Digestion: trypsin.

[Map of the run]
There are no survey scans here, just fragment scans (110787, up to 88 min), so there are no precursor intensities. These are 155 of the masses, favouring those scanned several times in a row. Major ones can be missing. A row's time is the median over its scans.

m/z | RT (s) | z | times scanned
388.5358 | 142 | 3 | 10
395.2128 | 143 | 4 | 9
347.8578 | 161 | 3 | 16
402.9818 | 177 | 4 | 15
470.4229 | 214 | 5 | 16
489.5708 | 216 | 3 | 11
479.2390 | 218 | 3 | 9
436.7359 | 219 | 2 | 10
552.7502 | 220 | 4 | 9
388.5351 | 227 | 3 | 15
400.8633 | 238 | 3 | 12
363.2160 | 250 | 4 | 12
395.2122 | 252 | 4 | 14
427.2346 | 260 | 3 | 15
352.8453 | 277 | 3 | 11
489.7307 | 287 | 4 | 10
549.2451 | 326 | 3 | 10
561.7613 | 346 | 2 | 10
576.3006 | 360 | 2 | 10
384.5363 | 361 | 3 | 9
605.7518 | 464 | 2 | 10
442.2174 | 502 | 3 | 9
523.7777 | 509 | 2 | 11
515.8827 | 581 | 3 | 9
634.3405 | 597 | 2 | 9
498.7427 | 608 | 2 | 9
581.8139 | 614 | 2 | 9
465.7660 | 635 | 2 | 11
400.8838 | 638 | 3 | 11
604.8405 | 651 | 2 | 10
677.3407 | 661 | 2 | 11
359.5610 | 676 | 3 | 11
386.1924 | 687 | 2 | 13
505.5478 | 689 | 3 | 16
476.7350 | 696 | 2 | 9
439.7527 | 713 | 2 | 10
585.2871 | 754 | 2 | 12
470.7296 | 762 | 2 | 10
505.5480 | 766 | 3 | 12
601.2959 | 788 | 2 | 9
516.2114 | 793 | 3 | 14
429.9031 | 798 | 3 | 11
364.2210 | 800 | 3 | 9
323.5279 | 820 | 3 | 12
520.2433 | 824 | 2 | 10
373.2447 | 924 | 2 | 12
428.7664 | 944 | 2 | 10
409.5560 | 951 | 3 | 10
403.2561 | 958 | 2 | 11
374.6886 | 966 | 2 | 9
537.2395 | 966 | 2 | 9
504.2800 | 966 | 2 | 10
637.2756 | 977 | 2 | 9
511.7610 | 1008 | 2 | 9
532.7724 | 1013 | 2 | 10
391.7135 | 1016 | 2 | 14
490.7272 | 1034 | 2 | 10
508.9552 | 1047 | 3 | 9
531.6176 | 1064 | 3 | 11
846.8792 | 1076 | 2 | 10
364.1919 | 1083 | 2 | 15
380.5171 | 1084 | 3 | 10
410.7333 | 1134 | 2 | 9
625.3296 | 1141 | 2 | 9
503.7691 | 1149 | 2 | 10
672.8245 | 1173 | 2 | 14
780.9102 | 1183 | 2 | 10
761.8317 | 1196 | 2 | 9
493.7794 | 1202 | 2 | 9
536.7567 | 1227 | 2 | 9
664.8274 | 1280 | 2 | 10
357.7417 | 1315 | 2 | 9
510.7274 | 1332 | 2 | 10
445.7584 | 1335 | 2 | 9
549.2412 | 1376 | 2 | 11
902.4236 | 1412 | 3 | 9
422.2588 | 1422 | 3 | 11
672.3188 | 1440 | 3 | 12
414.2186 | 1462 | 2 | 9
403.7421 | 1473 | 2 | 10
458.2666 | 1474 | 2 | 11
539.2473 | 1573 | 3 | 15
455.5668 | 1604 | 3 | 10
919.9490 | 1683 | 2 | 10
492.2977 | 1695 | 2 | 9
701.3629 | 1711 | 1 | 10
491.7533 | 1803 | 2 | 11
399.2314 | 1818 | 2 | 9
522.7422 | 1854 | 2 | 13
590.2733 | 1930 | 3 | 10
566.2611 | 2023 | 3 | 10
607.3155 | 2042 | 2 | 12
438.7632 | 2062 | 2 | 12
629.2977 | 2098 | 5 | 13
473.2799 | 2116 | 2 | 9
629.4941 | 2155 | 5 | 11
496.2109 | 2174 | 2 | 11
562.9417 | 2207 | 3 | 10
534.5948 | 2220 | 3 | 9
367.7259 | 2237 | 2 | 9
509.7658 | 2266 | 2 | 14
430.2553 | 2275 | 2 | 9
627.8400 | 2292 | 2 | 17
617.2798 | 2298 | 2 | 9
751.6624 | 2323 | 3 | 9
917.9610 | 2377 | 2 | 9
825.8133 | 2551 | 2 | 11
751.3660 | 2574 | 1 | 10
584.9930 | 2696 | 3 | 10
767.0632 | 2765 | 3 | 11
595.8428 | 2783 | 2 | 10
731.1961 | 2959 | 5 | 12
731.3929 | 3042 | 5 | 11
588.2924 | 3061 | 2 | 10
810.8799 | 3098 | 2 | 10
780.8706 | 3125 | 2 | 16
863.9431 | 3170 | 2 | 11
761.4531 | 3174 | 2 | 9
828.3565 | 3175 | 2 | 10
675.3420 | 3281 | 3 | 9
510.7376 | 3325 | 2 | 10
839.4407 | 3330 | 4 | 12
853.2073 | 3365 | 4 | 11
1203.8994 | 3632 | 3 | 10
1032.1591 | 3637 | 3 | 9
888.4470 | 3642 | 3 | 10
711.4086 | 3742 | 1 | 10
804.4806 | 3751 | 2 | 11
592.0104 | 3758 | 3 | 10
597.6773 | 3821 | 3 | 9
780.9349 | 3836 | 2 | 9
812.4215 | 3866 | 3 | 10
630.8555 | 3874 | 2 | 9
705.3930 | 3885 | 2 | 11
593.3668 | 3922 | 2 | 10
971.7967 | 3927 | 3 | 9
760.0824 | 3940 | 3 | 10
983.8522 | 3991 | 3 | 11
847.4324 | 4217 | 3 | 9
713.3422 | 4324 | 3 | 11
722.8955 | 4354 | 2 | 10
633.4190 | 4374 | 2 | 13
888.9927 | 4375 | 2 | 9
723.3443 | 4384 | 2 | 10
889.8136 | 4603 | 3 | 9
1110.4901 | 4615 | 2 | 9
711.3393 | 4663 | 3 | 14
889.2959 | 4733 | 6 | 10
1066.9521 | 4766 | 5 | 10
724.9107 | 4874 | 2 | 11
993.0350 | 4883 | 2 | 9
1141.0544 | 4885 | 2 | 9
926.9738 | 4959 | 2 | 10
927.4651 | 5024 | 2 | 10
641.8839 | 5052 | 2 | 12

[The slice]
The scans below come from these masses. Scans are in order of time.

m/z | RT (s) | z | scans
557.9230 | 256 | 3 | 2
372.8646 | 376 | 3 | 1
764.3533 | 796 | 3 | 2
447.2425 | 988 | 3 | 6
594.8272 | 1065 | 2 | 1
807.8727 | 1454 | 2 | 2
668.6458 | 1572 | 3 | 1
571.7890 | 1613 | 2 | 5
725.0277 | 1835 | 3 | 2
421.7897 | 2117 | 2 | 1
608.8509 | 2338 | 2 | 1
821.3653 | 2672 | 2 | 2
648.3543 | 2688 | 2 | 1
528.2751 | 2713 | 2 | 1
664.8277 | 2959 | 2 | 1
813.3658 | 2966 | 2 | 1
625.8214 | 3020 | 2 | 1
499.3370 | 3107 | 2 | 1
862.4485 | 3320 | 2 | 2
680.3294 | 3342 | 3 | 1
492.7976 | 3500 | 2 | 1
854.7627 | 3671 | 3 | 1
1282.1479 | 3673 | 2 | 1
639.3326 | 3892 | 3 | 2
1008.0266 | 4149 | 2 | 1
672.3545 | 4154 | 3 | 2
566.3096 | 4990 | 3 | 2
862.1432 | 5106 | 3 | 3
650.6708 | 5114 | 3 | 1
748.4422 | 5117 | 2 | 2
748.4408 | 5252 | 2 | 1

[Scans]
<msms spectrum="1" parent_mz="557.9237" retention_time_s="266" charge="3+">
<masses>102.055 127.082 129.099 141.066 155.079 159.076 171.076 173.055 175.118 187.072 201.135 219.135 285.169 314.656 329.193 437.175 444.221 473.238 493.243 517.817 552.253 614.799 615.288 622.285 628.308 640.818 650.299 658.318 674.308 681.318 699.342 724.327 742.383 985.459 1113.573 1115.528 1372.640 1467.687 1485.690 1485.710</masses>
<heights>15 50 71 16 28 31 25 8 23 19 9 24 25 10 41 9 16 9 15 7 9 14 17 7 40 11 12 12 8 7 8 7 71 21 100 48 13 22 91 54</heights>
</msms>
Peak labels: y1 +R at 175.118, y3 +GP at 329.193, y4 +D at 444.221, y7 +P(+15.99)GK at 742.383, y10 +DGA at 985.459, y10^2 at 493.243, y13^2 +SGV at 614.799, y14^2 +S at 658.318, y15 +G at 1372.640, y16 +P(+15.99) at 1485.690, b2 +GE at 187.072, y16-H2O at 1467.687, a2 at 159.076, parent-NH3^3 at 552.253, immonium E at 102.055
What it could be:
- GEP(+15.99)GSSGVDGAP(+15.99)GKDGPR [medium, 75%]

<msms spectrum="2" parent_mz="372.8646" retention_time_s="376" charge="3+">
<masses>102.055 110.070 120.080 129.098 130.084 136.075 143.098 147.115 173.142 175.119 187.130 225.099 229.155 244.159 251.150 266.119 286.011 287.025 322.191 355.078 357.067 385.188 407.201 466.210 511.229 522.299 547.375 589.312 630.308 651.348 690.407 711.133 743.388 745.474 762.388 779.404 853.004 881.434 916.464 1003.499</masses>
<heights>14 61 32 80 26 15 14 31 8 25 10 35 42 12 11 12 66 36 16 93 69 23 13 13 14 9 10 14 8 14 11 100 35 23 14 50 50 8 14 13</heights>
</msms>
Peak labels: y1 +R at 175.119, y2 +F at 322.191, y4 +TV at 522.299, y5 +E at 651.348, y6 +Q at 779.404, y7 +H at 916.464, y8 +S at 1003.499, y6-NH3 at 762.388, immonium E at 102.055, immonium H at 110.070, immonium F at 120.080
What it could be:
- LSHQETVFR [high, 99%]

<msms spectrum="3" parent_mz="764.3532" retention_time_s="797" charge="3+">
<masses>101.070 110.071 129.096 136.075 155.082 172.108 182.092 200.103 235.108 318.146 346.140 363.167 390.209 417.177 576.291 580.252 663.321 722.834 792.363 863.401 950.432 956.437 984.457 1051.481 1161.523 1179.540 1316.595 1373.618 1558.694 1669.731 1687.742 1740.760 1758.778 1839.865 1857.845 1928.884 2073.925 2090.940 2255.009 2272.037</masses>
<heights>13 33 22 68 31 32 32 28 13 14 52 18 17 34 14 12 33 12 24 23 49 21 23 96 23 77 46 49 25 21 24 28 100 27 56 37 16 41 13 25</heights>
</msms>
Peak labels: y4 at 390.209, y5 +W at 576.291, y6 +S at 663.321, y7 +E at 792.363, y8 +A at 863.401, y9 +S at 950.432, y10 +T at 1051.481, y11 +Q at 1179.540, y12 +H at 1316.595, y13 +G at 1373.618, y14^2 +A at 722.834, y15 +N at 1558.694, y16 +E at 1687.742, y17 +A at 1758.778, y18 +V at 1857.845, y19 +A at 1928.884, b2 +QA at 200.103, b3 +Y at 363.167, y11-H2O at 1161.523, y16-H2O at 1669.731, y17-H2O at 1740.760, y19-NH3^2 at 956.437, y20-H2O at 2073.925, b2-H2O at 182.092, b3-NH3 at 346.140, b4-NH3 at 417.177, a1 at 101.070, a2 at 172.108, AY internal at 235.108, immonium H at 110.071, immonium Y at 136.075
What it could be:
- QAYAVAENAGHQTSAESWGTGR [high, 99%]

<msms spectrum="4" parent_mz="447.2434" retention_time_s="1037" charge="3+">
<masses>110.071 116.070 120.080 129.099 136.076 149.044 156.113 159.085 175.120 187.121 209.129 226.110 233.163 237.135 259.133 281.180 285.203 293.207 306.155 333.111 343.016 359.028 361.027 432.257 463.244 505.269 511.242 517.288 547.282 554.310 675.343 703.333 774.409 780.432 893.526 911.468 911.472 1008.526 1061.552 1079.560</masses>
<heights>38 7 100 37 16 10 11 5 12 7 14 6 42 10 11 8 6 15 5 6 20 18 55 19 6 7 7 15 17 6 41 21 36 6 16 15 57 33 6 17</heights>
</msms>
Peak labels: y1 +R at 175.120, y4 +GSI at 432.257, y5 +D at 547.282, y6 +Q at 675.343, y7 +V at 774.409, y8 +H at 911.468, y9 +P at 1008.526, y10 +A at 1079.560, y10-H2O at 1061.552, a2 at 233.163, HV internal at 237.135, APH internal at 306.155, immonium H at 110.071, immonium F at 120.080
What it could be:
- FIAPHVQDGSIR [high, 99%]

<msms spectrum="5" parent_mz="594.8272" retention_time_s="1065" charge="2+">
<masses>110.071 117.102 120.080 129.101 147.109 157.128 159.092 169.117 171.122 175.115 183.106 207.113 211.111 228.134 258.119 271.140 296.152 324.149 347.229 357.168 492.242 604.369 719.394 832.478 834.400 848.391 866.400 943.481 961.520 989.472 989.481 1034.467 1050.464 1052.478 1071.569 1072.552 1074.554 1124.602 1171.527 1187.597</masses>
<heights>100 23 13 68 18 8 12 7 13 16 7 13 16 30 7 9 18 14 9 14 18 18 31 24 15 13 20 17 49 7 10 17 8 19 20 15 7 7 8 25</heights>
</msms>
Peak labels: y3 +TVK at 347.229, y6 +GSL at 604.369, y7 +D at 719.394, y8 +I at 832.478, y9 +E at 961.520, b2 +VQ at 228.134, b9 at 943.481, y1-H2O at 129.101, y10-H2O at 1071.569, y10-NH3 at 1072.552
What it could be:
- VQEIDGSLTVK [high, 99%]

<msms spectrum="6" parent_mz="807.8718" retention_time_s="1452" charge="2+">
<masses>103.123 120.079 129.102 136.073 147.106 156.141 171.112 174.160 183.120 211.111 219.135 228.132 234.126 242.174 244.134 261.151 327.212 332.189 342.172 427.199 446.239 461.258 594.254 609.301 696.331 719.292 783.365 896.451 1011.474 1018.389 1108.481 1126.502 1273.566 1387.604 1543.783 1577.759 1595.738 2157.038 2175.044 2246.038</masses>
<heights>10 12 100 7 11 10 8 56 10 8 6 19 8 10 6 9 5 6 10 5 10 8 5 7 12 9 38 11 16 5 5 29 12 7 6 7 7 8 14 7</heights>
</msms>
Peak labels: y2 +NK at 261.151, y3 +A at 332.189, y4 +N at 446.239, y5 +Y at 609.301, y6 +S at 696.331, y7 +S at 783.365, y8 +I at 896.451, y9 +D at 1011.474, y10 +D at 1126.502, y11 +F at 1273.566, y12 +N at 1387.604, b2 +LN at 228.132, b3 +N at 342.172, b6 +FDD at 719.292, y1-H2O at 129.102, y2-NH3 at 244.134, y10-H2O at 1108.481, b2-NH3 at 211.111, immonium F at 120.079, immonium Y at 136.073
What it could be:
- LNNFDDISSYNANK [high, 99%]

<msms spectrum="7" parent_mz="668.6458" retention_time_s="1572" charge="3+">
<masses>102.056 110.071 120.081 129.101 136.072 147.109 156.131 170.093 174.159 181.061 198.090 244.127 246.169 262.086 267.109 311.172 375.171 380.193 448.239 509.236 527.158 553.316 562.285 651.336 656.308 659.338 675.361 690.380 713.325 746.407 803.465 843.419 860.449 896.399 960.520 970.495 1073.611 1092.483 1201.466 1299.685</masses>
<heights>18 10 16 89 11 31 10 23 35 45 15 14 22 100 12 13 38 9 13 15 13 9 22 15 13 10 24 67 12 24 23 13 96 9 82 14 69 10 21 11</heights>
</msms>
Peak labels: y6 at 690.380, y7 +I at 803.465, b2 +EH at 267.109, b3 +I at 380.193, b4 +E at 509.236, b5 +F at 656.308, b6 +G at 713.325, b10 at 1201.466, y1-H2O at 129.101, a1 at 102.056, immonium H at 110.071, immonium F at 120.081
What it could be:
- EHIEFGEDDEISQQSLK [fairly high, 90%]
Probably mixed in: NM(+15.99)LVNALNSDVK/2 at m/z 667.34, with b2 at 262.086, b3 at 375.171, y4 at 448.239, y5 at 562.285, y7 at 746.407, y8 at 860.449

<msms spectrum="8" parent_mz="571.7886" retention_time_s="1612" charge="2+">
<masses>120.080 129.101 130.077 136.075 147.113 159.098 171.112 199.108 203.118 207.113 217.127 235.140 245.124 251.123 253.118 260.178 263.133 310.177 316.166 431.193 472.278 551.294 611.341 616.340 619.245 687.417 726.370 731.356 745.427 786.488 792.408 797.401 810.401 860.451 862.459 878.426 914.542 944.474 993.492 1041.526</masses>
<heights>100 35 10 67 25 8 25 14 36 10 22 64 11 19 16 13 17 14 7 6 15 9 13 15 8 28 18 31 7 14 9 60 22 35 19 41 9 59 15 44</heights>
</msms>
Peak labels: y1 +K at 147.113, y2 +Y at 310.177, y5 +TSL at 611.341, y6 +D at 726.370, y7 +A at 797.401, y8 +F at 944.474, y9 +P at 1041.526, b2 +TP at 199.108, y1-H2O at 129.101, a2 at 171.112, PFA internal at 316.166, PFAD internal at 431.193, immonium F at 120.080, immonium Y at 136.075
What it could be:
- TPFADTSLYK [high, 99%]

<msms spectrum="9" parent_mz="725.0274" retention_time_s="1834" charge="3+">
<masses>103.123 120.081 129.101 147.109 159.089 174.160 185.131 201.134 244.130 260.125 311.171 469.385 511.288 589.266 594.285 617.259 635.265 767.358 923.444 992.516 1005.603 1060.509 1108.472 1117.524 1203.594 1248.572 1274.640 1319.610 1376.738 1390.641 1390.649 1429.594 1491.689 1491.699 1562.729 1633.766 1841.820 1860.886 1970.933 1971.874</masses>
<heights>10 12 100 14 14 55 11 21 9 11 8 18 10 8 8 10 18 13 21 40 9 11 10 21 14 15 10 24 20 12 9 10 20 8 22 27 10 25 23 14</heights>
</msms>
Peak labels: y6 at 767.358, y8 +GV at 923.444, y9 +H at 1060.509, y10 +G at 1117.524, y11 +M at 1248.572, y12 +A at 1319.610, y13 +A at 1390.641, y14 +T at 1491.689, y15 +A at 1562.729, y16 +A at 1633.766, y19 +GGL at 1860.886, b2 +LA at 185.131, y1-H2O at 129.101, y20-H2O at 1970.933, AAT internal at 244.130, immonium F at 120.081
What it could be:
- LAQGGLAATAAMGHGVTEDQFK [high, 99%]

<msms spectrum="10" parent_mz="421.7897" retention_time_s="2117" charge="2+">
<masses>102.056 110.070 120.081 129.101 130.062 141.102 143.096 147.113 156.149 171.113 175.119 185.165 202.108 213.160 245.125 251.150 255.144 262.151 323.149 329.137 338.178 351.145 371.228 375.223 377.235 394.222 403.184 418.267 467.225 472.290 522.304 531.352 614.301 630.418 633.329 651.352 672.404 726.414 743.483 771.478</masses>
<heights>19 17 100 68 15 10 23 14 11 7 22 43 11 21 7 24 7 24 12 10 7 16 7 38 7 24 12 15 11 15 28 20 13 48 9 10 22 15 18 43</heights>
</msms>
Peak labels: y1 +K at 147.113, y4 +TGI at 418.267, y5 +L at 531.352, y6 +V at 630.418, b2 +VL at 213.160, y1-H2O at 129.101, a2 at 185.165
What it could be:
- VLVLTGIK [fairly high, 85%]

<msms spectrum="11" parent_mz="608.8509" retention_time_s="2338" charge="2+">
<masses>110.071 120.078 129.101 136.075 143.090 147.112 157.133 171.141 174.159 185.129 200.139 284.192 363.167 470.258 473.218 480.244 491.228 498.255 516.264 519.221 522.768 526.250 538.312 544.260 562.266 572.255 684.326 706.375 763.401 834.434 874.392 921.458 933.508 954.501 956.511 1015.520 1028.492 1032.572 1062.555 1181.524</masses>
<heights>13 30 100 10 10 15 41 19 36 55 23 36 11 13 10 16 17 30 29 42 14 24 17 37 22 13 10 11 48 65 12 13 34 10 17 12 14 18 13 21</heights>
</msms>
Peak labels: y1 +K at 147.112, y6 at 706.375, y7 +G at 763.401, y8 +A at 834.434, y9 +V at 933.508, y10 +V at 1032.572, b2 +AI at 185.129, b3 +V at 284.192, y1-H2O at 129.101, a2 at 157.133, immonium F at 120.078
What it could be:
- AIVVAGPTDFVK [high, 99%]

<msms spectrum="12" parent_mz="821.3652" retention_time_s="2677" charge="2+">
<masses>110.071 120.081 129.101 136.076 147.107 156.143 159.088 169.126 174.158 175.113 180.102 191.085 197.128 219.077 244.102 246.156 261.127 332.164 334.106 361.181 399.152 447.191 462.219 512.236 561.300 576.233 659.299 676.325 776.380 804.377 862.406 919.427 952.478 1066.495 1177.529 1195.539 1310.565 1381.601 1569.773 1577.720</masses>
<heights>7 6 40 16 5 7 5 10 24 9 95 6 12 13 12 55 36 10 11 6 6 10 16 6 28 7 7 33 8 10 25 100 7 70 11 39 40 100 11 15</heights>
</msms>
Peak labels: y2 +AR at 246.156, y3 +D at 361.181, y5 +VT at 561.300, y6 +D at 676.325, y7 +W at 862.406, y8 +G at 919.427, y9 +F at 1066.495, y10 +E at 1195.539, y11 +D at 1310.565, y12 +A at 1381.601, b2 +IM(+15.99) at 261.127, b3 +A at 332.164, b4 +D at 447.191, b5 +E at 576.233, y6-NH3 at 659.299, y10-H2O at 1177.529, b2-CH4SO at 197.128, b5-CH4SO at 512.236, M(+15.99)AD internal at 334.106, immonium F at 120.081
What it could be:
- IM(+15.99)ADEFGWDVTDAR [high, 99%]

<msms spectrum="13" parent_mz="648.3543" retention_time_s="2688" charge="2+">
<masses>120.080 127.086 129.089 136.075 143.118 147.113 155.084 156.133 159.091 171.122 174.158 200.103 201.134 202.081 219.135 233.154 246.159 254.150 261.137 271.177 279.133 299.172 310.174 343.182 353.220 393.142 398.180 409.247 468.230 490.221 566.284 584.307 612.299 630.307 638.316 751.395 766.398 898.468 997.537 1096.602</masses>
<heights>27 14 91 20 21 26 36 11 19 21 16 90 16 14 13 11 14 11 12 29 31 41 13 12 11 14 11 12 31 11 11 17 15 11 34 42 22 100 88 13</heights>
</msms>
Peak labels: y1 +K at 147.113, y3 +YV at 409.247, y5 +ND at 638.316, y6 +I at 751.395, y7 +F at 898.468, y8 +V at 997.537, y9 +V at 1096.602, b3 +GAA at 200.103, b4 +V at 299.172, a4 at 271.177, NDY internal at 393.142, immonium F at 120.080, immonium Y at 136.075
What it could be:
- GAAVVFINDYVK [high, 99%]

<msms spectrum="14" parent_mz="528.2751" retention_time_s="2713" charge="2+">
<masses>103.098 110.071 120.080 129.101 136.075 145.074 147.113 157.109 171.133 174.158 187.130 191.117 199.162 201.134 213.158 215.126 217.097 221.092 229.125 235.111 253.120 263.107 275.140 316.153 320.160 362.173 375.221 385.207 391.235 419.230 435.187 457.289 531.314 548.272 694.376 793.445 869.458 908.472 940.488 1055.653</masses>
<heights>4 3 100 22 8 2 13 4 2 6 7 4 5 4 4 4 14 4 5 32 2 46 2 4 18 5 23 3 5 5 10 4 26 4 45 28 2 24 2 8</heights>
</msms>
Peak labels: y1 +K at 147.113, y3 +ID at 375.221, y5 +GV at 531.314, y6 +Y at 694.376, y7 +V at 793.445, y8 +D at 908.472, b3 +FDV at 362.173, y1-H2O at 129.101, VI internal at 213.158, YG internal at 221.092, VYG internal at 320.160, GVID internal at 385.207, VYGV internal at 419.230, DVYG internal at 435.187, immonium F at 120.080, immonium Y at 136.075
What it could be:
- FDVYGVIDK [high, 99%]

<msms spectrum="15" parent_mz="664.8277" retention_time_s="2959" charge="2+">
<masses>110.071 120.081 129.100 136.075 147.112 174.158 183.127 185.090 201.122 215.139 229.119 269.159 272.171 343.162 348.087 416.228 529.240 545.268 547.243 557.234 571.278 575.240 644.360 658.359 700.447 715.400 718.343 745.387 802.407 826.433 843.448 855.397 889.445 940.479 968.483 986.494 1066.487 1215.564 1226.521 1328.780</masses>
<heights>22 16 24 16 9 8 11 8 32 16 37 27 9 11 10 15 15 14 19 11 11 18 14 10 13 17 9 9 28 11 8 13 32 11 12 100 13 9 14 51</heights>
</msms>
Peak labels: y2 +HL at 269.159, y3 +F at 416.228, y4 +E at 545.268, y5 +L at 658.359, y6 +S at 745.387, y7 +G at 802.407, y8 +S at 889.445, y9 +P at 986.494, y11 +DN at 1215.564, b2 +LD at 229.119, b3 +N at 343.162, y9-H2O at 968.483, a2 at 201.122, immonium H at 110.071, immonium F at 120.081
What it could be:
- LDNPSGSLEFHL [high, 99%]

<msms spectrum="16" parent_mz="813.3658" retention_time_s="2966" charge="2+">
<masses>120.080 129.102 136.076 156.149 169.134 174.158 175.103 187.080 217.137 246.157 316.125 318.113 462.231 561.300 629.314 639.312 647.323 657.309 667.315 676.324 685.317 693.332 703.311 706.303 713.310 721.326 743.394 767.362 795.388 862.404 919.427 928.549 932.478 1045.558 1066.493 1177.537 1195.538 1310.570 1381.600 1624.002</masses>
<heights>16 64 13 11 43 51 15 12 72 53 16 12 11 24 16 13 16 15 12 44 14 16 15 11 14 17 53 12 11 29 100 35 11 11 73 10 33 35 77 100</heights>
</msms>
Relative to scan 12, this peptide measures about 16.00 Da lighter. The peaks in common include scan 12's y5, y6, y7, y8, y9, y10, y11 and y12.
Peak labels: y2 +AR at 246.157, y4 +TD at 462.231, y5 +V at 561.300, y6 +D at 676.324, y7 +W at 862.404, y8 +G at 919.427, y9 +F at 1066.493, y10 +E at 1195.538, y11 +D at 1310.570, y12 +A at 1381.600, y10-H2O at 1177.537, a2 at 217.137, MAD internal at 318.113, immonium F at 120.080
What it could be:
- IMADEFGWDVTDAR [high, 99%]

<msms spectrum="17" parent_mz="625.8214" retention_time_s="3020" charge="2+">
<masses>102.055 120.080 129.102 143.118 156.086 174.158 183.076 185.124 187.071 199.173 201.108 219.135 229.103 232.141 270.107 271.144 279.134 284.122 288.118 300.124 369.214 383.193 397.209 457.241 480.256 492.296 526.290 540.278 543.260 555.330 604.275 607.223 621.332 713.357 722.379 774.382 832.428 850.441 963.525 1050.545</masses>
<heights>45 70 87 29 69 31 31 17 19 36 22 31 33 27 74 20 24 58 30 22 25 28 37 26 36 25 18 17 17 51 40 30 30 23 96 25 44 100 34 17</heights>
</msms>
Peak labels: y2 +GR at 232.141, y4 +FL at 492.296, y5 +E at 621.332, y6 +T at 722.379, y7 +Q at 850.441, y8 +L at 963.525, y9 +S at 1050.545, b3 +(+42.01)-SAS at 288.118, y7-H2O at 832.428, b2-H2O at 183.076, b3-H2O at 270.107, b4-H2O at 383.193, a1 at 102.055, immonium F at 120.080
What it could be:
- (+42.01)-SASLQTEFLGR [high, 99%]

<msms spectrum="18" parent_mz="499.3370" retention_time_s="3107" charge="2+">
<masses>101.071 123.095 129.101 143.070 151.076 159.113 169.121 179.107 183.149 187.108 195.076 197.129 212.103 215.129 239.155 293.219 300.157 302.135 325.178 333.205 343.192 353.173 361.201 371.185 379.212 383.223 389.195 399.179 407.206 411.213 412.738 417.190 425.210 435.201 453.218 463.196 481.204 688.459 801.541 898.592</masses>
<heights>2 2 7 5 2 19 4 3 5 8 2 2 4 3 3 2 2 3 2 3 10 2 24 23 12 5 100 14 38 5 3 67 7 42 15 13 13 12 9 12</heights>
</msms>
Peak labels: y6 at 688.459, y7 +L at 801.541, y8 +P at 898.592, b2 +VP at 197.129, y1-H2O at 129.101
What it could be:
- VPLTLTLLK [fairly high, 90%]

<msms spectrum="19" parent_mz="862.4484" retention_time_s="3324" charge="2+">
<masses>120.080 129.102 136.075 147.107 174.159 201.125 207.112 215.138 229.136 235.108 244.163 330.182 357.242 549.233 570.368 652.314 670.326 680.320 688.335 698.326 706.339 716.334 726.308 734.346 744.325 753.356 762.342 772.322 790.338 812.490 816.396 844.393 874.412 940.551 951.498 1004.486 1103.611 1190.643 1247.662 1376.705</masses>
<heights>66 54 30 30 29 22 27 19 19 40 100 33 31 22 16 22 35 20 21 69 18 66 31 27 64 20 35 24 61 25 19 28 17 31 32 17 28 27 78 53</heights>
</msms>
Peak labels: y2 +PK at 244.163, y7 at 812.490, y8 +Q at 940.551, y9 +Y at 1103.611, y10 +S at 1190.643, y11 +G at 1247.662, y12 +E at 1376.705, b2 +FS at 235.108, y1-H2O at 129.102, b3-H2O at 330.182, a2 at 207.112, immonium F at 120.080, immonium Y at 136.075
What it could be:
- FSIEGSYQLENVLPK [high, 99%]

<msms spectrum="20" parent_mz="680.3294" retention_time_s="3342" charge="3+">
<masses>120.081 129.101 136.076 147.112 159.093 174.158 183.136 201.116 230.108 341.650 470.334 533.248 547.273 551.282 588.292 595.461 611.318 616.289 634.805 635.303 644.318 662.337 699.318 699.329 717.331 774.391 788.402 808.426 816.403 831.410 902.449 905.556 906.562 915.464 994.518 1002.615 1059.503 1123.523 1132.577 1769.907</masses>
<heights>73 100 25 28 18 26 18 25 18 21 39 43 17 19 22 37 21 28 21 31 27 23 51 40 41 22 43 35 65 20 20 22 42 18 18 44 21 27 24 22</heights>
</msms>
Peak labels: y1 +K at 147.112, y5 at 611.318, y6 +Y at 774.391, y9 +SDF at 1123.523, b4 at 533.248, b6 +PS at 717.331, b7 +V at 816.403, b8 +V at 915.464, y1-H2O at 129.101, b6-H2O at 699.318, a7 at 788.402, immonium F at 120.081, immonium Y at 136.076
What it could be:
- RFDNPSVVSDFYLM(+15.99)FGK isolated at M+1 [fairly high, 90%]

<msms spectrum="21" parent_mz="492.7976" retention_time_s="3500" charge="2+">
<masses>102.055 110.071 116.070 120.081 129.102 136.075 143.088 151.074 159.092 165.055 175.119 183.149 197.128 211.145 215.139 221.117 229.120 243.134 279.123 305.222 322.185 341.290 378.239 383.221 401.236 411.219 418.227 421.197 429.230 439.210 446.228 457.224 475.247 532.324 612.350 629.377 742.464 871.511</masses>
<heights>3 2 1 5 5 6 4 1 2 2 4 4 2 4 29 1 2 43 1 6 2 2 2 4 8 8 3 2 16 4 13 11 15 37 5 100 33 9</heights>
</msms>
Peak labels: y1 +R at 175.119, y2 +F at 322.185, y4 +PI at 532.324, y5 +P at 629.377, y6 +L at 742.464, y7 +E at 871.511, b2 +LE at 243.134, y5-NH3 at 612.350, a2 at 215.139, LP-CO internal at 183.149, LP internal at 211.145, immonium E at 102.055, immonium F at 120.081
What it could be:
- LELPPIFR [fairly high, 95%]

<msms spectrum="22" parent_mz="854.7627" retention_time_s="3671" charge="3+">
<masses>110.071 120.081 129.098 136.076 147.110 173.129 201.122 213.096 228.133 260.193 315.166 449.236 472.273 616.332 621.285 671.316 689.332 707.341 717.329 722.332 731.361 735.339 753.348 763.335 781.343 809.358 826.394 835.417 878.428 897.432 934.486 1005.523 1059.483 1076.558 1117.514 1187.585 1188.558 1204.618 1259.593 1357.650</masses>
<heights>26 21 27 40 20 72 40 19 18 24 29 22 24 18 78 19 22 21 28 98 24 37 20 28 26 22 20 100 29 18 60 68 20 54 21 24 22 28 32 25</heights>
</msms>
Peak labels: y4 at 449.236, y6 +GD at 621.285, y7 +T at 722.332, y8 +L at 835.417, y9 +V at 934.486, y10 +A at 1005.523, y11 +A at 1076.558, y12 +Q at 1204.618, b2 +SI at 201.122, b3 +N at 315.166, b8 at 826.394, b9 +A at 897.432, b11 +YG at 1117.514, b12 +A at 1188.558, b13 +A at 1259.593, y12-NH3 at 1187.585, a2 at 173.129, IN internal at 228.133, immonium Y at 136.076
What it could be:
- SINPDEAVAYGAAVQAAVLTGDQSSK [high, 99%]

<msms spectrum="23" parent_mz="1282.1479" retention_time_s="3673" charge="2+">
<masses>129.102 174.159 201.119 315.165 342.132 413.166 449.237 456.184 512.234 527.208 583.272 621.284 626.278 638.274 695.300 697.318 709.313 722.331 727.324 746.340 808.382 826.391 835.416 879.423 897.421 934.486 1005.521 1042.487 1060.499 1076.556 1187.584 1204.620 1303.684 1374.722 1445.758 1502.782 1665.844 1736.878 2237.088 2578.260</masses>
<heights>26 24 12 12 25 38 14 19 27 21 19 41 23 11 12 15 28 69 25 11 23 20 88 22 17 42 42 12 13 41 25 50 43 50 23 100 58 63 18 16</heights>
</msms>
Peak labels: y4 at 449.237, y6 +GD at 621.284, y7 +T at 722.331, y8 +L at 835.416, y9 +V at 934.486, y10 +A at 1005.521, y11 +A at 1076.556, y12 +Q at 1204.620, y13 +V at 1303.684, y14 +A at 1374.722, y15 +A at 1445.758, y16 +G at 1502.782, y17 +Y at 1665.844, y18 +A at 1736.878, b3 +SIN at 315.165, b7 at 727.324, b8 +V at 826.391, b10 +AY at 1060.499, y1-H2O at 129.102, y12-NH3 at 1187.584, b6-H2O at 638.274, b7-H2O at 709.313, b8-H2O at 808.382, b9-H2O at 879.423, b10-H2O at 1042.487, PDE internal at 342.132, PDEA internal at 413.166, PDEAV internal at 512.234, PDEAVA internal at 583.272
What it could be:
- SINPDEAVAYGAAVQAAVLTGDQSSK isolated at M+1 [fairly high, 90%]

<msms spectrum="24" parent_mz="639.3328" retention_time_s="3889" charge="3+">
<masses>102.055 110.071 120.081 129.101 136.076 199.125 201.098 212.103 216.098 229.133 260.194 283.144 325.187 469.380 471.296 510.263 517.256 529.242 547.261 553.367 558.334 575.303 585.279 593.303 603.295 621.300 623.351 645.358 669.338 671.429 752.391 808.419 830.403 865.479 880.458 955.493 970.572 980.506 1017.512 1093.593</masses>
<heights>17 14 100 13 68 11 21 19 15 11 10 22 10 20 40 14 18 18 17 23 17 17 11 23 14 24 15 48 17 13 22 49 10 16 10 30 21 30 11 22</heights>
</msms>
Peak labels: y2 +LK at 260.194, y4 +PN at 471.296, y5 +S at 558.334, y6 +S at 645.358, y7 +Y at 808.419, y8 +F at 955.493, y1-H2O at 129.101, b8-H2O at 830.403, PN internal at 212.103, SQ internal at 216.098, PNL internal at 325.187, immonium E at 102.055, immonium F at 120.081, immonium Y at 136.076
What it could be:
- AESQVFSVLFYSSPNLK [fairly high, 90%]

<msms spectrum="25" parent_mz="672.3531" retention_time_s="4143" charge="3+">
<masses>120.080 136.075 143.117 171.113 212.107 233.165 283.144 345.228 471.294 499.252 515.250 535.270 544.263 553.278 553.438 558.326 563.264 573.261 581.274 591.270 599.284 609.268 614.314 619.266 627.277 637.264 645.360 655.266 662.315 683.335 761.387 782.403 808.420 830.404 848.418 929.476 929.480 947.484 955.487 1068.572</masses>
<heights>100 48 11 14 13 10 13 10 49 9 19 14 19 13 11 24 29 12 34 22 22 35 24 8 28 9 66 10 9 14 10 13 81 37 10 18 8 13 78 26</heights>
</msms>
Compared with scan 24, the neutral mass is about 99.06 Da heavier. The peaks in common include scan 24's y4, y5, y6, y7 and y8.
Peak labels: y4 at 471.294, y5 +S at 558.326, y6 +S at 645.360, y7 +Y at 808.420, y8 +F at 955.487, y9 +L at 1068.572, b2 +VA at 171.113, b5 +ESQ at 515.250, b6 +V at 614.314, b7 +F at 761.387, b8 +S at 848.418, b9 +V at 947.484, b8-H2O at 830.404, b9-H2O at 929.476, a2 at 143.117, immonium F at 120.080, immonium Y at 136.075
What it could be:
- VAESQVFSVLFYSSPNLK [high, 99%]

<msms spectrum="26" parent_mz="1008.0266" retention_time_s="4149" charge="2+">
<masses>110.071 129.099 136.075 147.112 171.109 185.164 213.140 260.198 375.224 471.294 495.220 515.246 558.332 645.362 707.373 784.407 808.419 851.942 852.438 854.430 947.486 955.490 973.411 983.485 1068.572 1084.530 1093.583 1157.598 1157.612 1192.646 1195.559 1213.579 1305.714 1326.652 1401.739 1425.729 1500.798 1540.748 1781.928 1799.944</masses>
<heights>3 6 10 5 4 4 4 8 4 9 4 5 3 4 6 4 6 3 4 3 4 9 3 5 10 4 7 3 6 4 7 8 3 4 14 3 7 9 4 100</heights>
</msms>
Same neutral mass as scan 25, in a different charge state and at about the same time. Recurring here: scan 25's b5, b9, y4, y5, y6, y7, y8 and y9.
Peak labels: y1 +K at 147.112, y2 +L at 260.198, y4 +PN at 471.294, y5 +S at 558.332, y6 +S at 645.362, y7 +Y at 808.419, y8 +F at 955.490, y9 +L at 1068.572, y12 +FSV at 1401.739, y13 +V at 1500.798, b5 at 515.246, b9 at 947.486, immonium Y at 136.075
What it could be:
- VAESQVFSVLFYSSPNLK [high, 99%]

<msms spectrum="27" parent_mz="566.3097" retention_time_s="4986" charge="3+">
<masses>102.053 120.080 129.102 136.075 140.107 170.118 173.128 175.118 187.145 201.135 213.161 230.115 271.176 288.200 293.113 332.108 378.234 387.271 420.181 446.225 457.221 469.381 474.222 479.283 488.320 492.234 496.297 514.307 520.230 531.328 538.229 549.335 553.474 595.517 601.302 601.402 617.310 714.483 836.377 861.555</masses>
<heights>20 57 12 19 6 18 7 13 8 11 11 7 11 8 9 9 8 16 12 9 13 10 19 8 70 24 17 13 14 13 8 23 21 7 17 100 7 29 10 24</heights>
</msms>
Peak labels: y1 +R at 175.118, y2 +L at 288.200, y3 +V at 387.271, y4 +T at 488.320, y5 +I at 601.402, y6 +I at 714.483, y7 +F at 861.555, b2 +VL at 213.161, b7 at 836.377, y2-NH3 at 271.176, EY internal at 293.113, SDE internal at 332.108, immonium E at 102.053, immonium F at 120.080, immonium Y at 136.075
What it could be:
- VLSDEYEFIITVLR [high, 99%]

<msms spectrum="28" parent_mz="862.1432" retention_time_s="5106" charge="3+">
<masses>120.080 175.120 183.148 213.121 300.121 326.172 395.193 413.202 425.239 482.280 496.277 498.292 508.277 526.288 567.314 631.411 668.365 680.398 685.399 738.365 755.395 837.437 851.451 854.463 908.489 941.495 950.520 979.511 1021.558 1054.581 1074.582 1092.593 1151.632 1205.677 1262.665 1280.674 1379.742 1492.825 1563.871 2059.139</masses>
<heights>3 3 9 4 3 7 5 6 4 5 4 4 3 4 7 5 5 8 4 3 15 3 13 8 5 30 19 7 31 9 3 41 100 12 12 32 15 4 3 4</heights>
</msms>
Peak labels: y1 +R at 175.120, y4 +HAV at 482.280, y5 +W at 668.365, y6 +S at 755.395, y7 +V at 854.463, y8 +S at 941.495, y9 +I at 1054.581, y10 +P at 1151.632, y11 +E at 1280.674, y12 +V at 1379.742, y13 +L at 1492.825, y14 +A at 1563.871, y19 at 2059.139, b3 +IPD at 326.172, b4 +S at 413.202, b5 +L at 526.288, b8 +PLD at 851.451, b9 +V at 950.520, b10 +A at 1021.558, b11 +A at 1092.593, b12 +L at 1205.677, y6-NH3 at 738.365, y7-NH3 at 837.437, y10-H2O^2 at 567.314, y11-H2O at 1262.665, b4-H2O at 395.193, b5-H2O at 508.277, b11-H2O at 1074.582, a2 at 183.148, a5 at 498.292, PDS internal at 300.121, PLDV internal at 425.239, PLDVA internal at 496.277
What it could be:
- IPDSLPLDVAALVEPISVSWHAVR [high, 98%]

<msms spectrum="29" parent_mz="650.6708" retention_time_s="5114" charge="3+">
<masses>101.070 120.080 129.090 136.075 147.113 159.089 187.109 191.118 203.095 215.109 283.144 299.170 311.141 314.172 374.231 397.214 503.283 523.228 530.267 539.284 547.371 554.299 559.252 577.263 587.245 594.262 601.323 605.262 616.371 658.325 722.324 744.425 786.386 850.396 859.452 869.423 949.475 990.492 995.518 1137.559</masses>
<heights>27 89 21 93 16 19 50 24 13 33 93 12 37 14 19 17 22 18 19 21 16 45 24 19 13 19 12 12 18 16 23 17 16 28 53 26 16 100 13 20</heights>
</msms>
Peak labels: y1 +K at 147.113, y4 +PFY at 554.299, y6 +WE at 869.423, b3 +DVV at 314.172, y14-H2O^2 at 859.452, a2 at 187.109, INA internal at 299.170, immonium Q at 101.070, immonium F at 120.080, immonium Y at 136.075, immonium W at 159.089
What it could be:
- DVVINAIQEVWEPFYK [medium, 70%]
- SVPPYGIDEFTQLENIK [very low, 10%]
More than one peptide fits the precursor and some of the fragments.

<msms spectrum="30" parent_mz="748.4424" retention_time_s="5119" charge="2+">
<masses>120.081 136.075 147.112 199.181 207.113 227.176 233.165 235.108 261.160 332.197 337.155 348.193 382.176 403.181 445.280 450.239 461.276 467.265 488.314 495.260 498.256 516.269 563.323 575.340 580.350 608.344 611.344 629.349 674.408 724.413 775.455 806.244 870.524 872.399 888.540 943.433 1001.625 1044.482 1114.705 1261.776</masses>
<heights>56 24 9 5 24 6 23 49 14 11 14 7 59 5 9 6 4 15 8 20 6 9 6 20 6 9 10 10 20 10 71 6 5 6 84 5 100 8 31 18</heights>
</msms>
Peak labels: y1 +K at 147.112, y5 at 575.340, y6 +V at 674.408, y7 +T at 775.455, y8 +L at 888.540, y9 +L at 1001.625, y10 +I at 1114.705, y11 +F at 1261.776, b2 +YA at 235.108, b3 +F at 382.176, b4 +I at 495.260, b5 +L at 608.344, y8-H2O at 870.524, a2 at 207.113, a4 at 467.265, a5 at 580.350, IL-CO internal at 199.181, IL internal at 227.176, FI-CO internal at 233.165, FI internal at 261.160, AFI internal at 332.197, TVSD internal at 403.181, AFIL internal at 445.280, immonium F at 120.081, immonium Y at 136.075
What it could be:
- YAFILLTVSDIIK [high, 99%]

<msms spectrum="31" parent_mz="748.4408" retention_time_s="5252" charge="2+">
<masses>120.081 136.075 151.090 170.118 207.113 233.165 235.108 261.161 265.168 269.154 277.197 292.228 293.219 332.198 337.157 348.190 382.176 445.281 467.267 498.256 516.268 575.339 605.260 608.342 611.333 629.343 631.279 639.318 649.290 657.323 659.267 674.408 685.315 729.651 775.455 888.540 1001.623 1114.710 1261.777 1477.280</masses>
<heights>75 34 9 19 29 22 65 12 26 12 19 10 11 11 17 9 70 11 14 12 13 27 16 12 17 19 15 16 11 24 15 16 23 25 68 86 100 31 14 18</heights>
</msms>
The same precursor as scan 30, but 2 min later. Recurring here: scan 30's b5, y5, y6, y7, y8, y9, y10 and y11.
Peak labels: y5 at 575.339, y6 +V at 674.408, y7 +T at 775.455, y8 +L at 888.540, y9 +L at 1001.623, y10 +I at 1114.710, y11 +F at 1261.777, b2 +YA at 235.108, b3 +F at 382.176, b5 +IL at 608.342, a2 at 207.113, FI-CO internal at 233.165, FI internal at 261.161, AFI internal at 332.198, AFIL internal at 445.281, immonium F at 120.081, immonium Y at 136.075
What it could be:
- YAFILLTVSDIIK [high, 99%]

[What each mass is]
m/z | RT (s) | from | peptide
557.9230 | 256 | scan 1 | GEP(+15.99)GSSGVDGAP(+15.99)GKDGPR (uncertain)
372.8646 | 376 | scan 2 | LSHQETVFR
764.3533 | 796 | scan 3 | QAYAVAENAGHQTSAESWGTGR
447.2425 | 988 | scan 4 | FIAPHVQDGSIR
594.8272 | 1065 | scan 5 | VQEIDGSLTVK
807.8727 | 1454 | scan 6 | LNNFDDISSYNANK
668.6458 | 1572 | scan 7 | EHIEFGEDDEISQQSLK
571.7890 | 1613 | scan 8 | TPFADTSLYK
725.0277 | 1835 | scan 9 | LAQGGLAATAAMGHGVTEDQFK
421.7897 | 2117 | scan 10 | VLVLTGIK
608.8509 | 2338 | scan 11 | AIVVAGPTDFVK
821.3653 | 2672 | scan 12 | IM(+15.99)ADEFGWDVTDAR
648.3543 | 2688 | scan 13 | GAAVVFINDYVK
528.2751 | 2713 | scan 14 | FDVYGVIDK
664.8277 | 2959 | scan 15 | LDNPSGSLEFHL
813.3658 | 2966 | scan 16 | IMADEFGWDVTDAR
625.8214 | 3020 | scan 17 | (+42.01)-SASLQTEFLGR
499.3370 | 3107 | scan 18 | VPLTLTLLK
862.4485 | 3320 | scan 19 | FSIEGSYQLENVLPK
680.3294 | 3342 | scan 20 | RFDNPSVVSDFYLM(+15.99)FGK isolated at M+1
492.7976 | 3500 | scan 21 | LELPPIFR
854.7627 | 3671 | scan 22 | SINPDEAVAYGAAVQAAVLTGDQSSK
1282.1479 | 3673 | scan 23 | SINPDEAVAYGAAVQAAVLTGDQSSK isolated at M+1
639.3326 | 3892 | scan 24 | AESQVFSVLFYSSPNLK
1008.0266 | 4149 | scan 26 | VAESQVFSVLFYSSPNLK
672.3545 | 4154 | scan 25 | VAESQVFSVLFYSSPNLK
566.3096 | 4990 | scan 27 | VLSDEYEFIITVLR
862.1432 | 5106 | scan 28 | IPDSLPLDVAALVEPISVSWHAVR
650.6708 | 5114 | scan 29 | DVVINAIQEVWEPFYK (uncertain)
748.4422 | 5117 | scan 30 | YAFILLTVSDIIK
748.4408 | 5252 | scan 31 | YAFILLTVSDIIK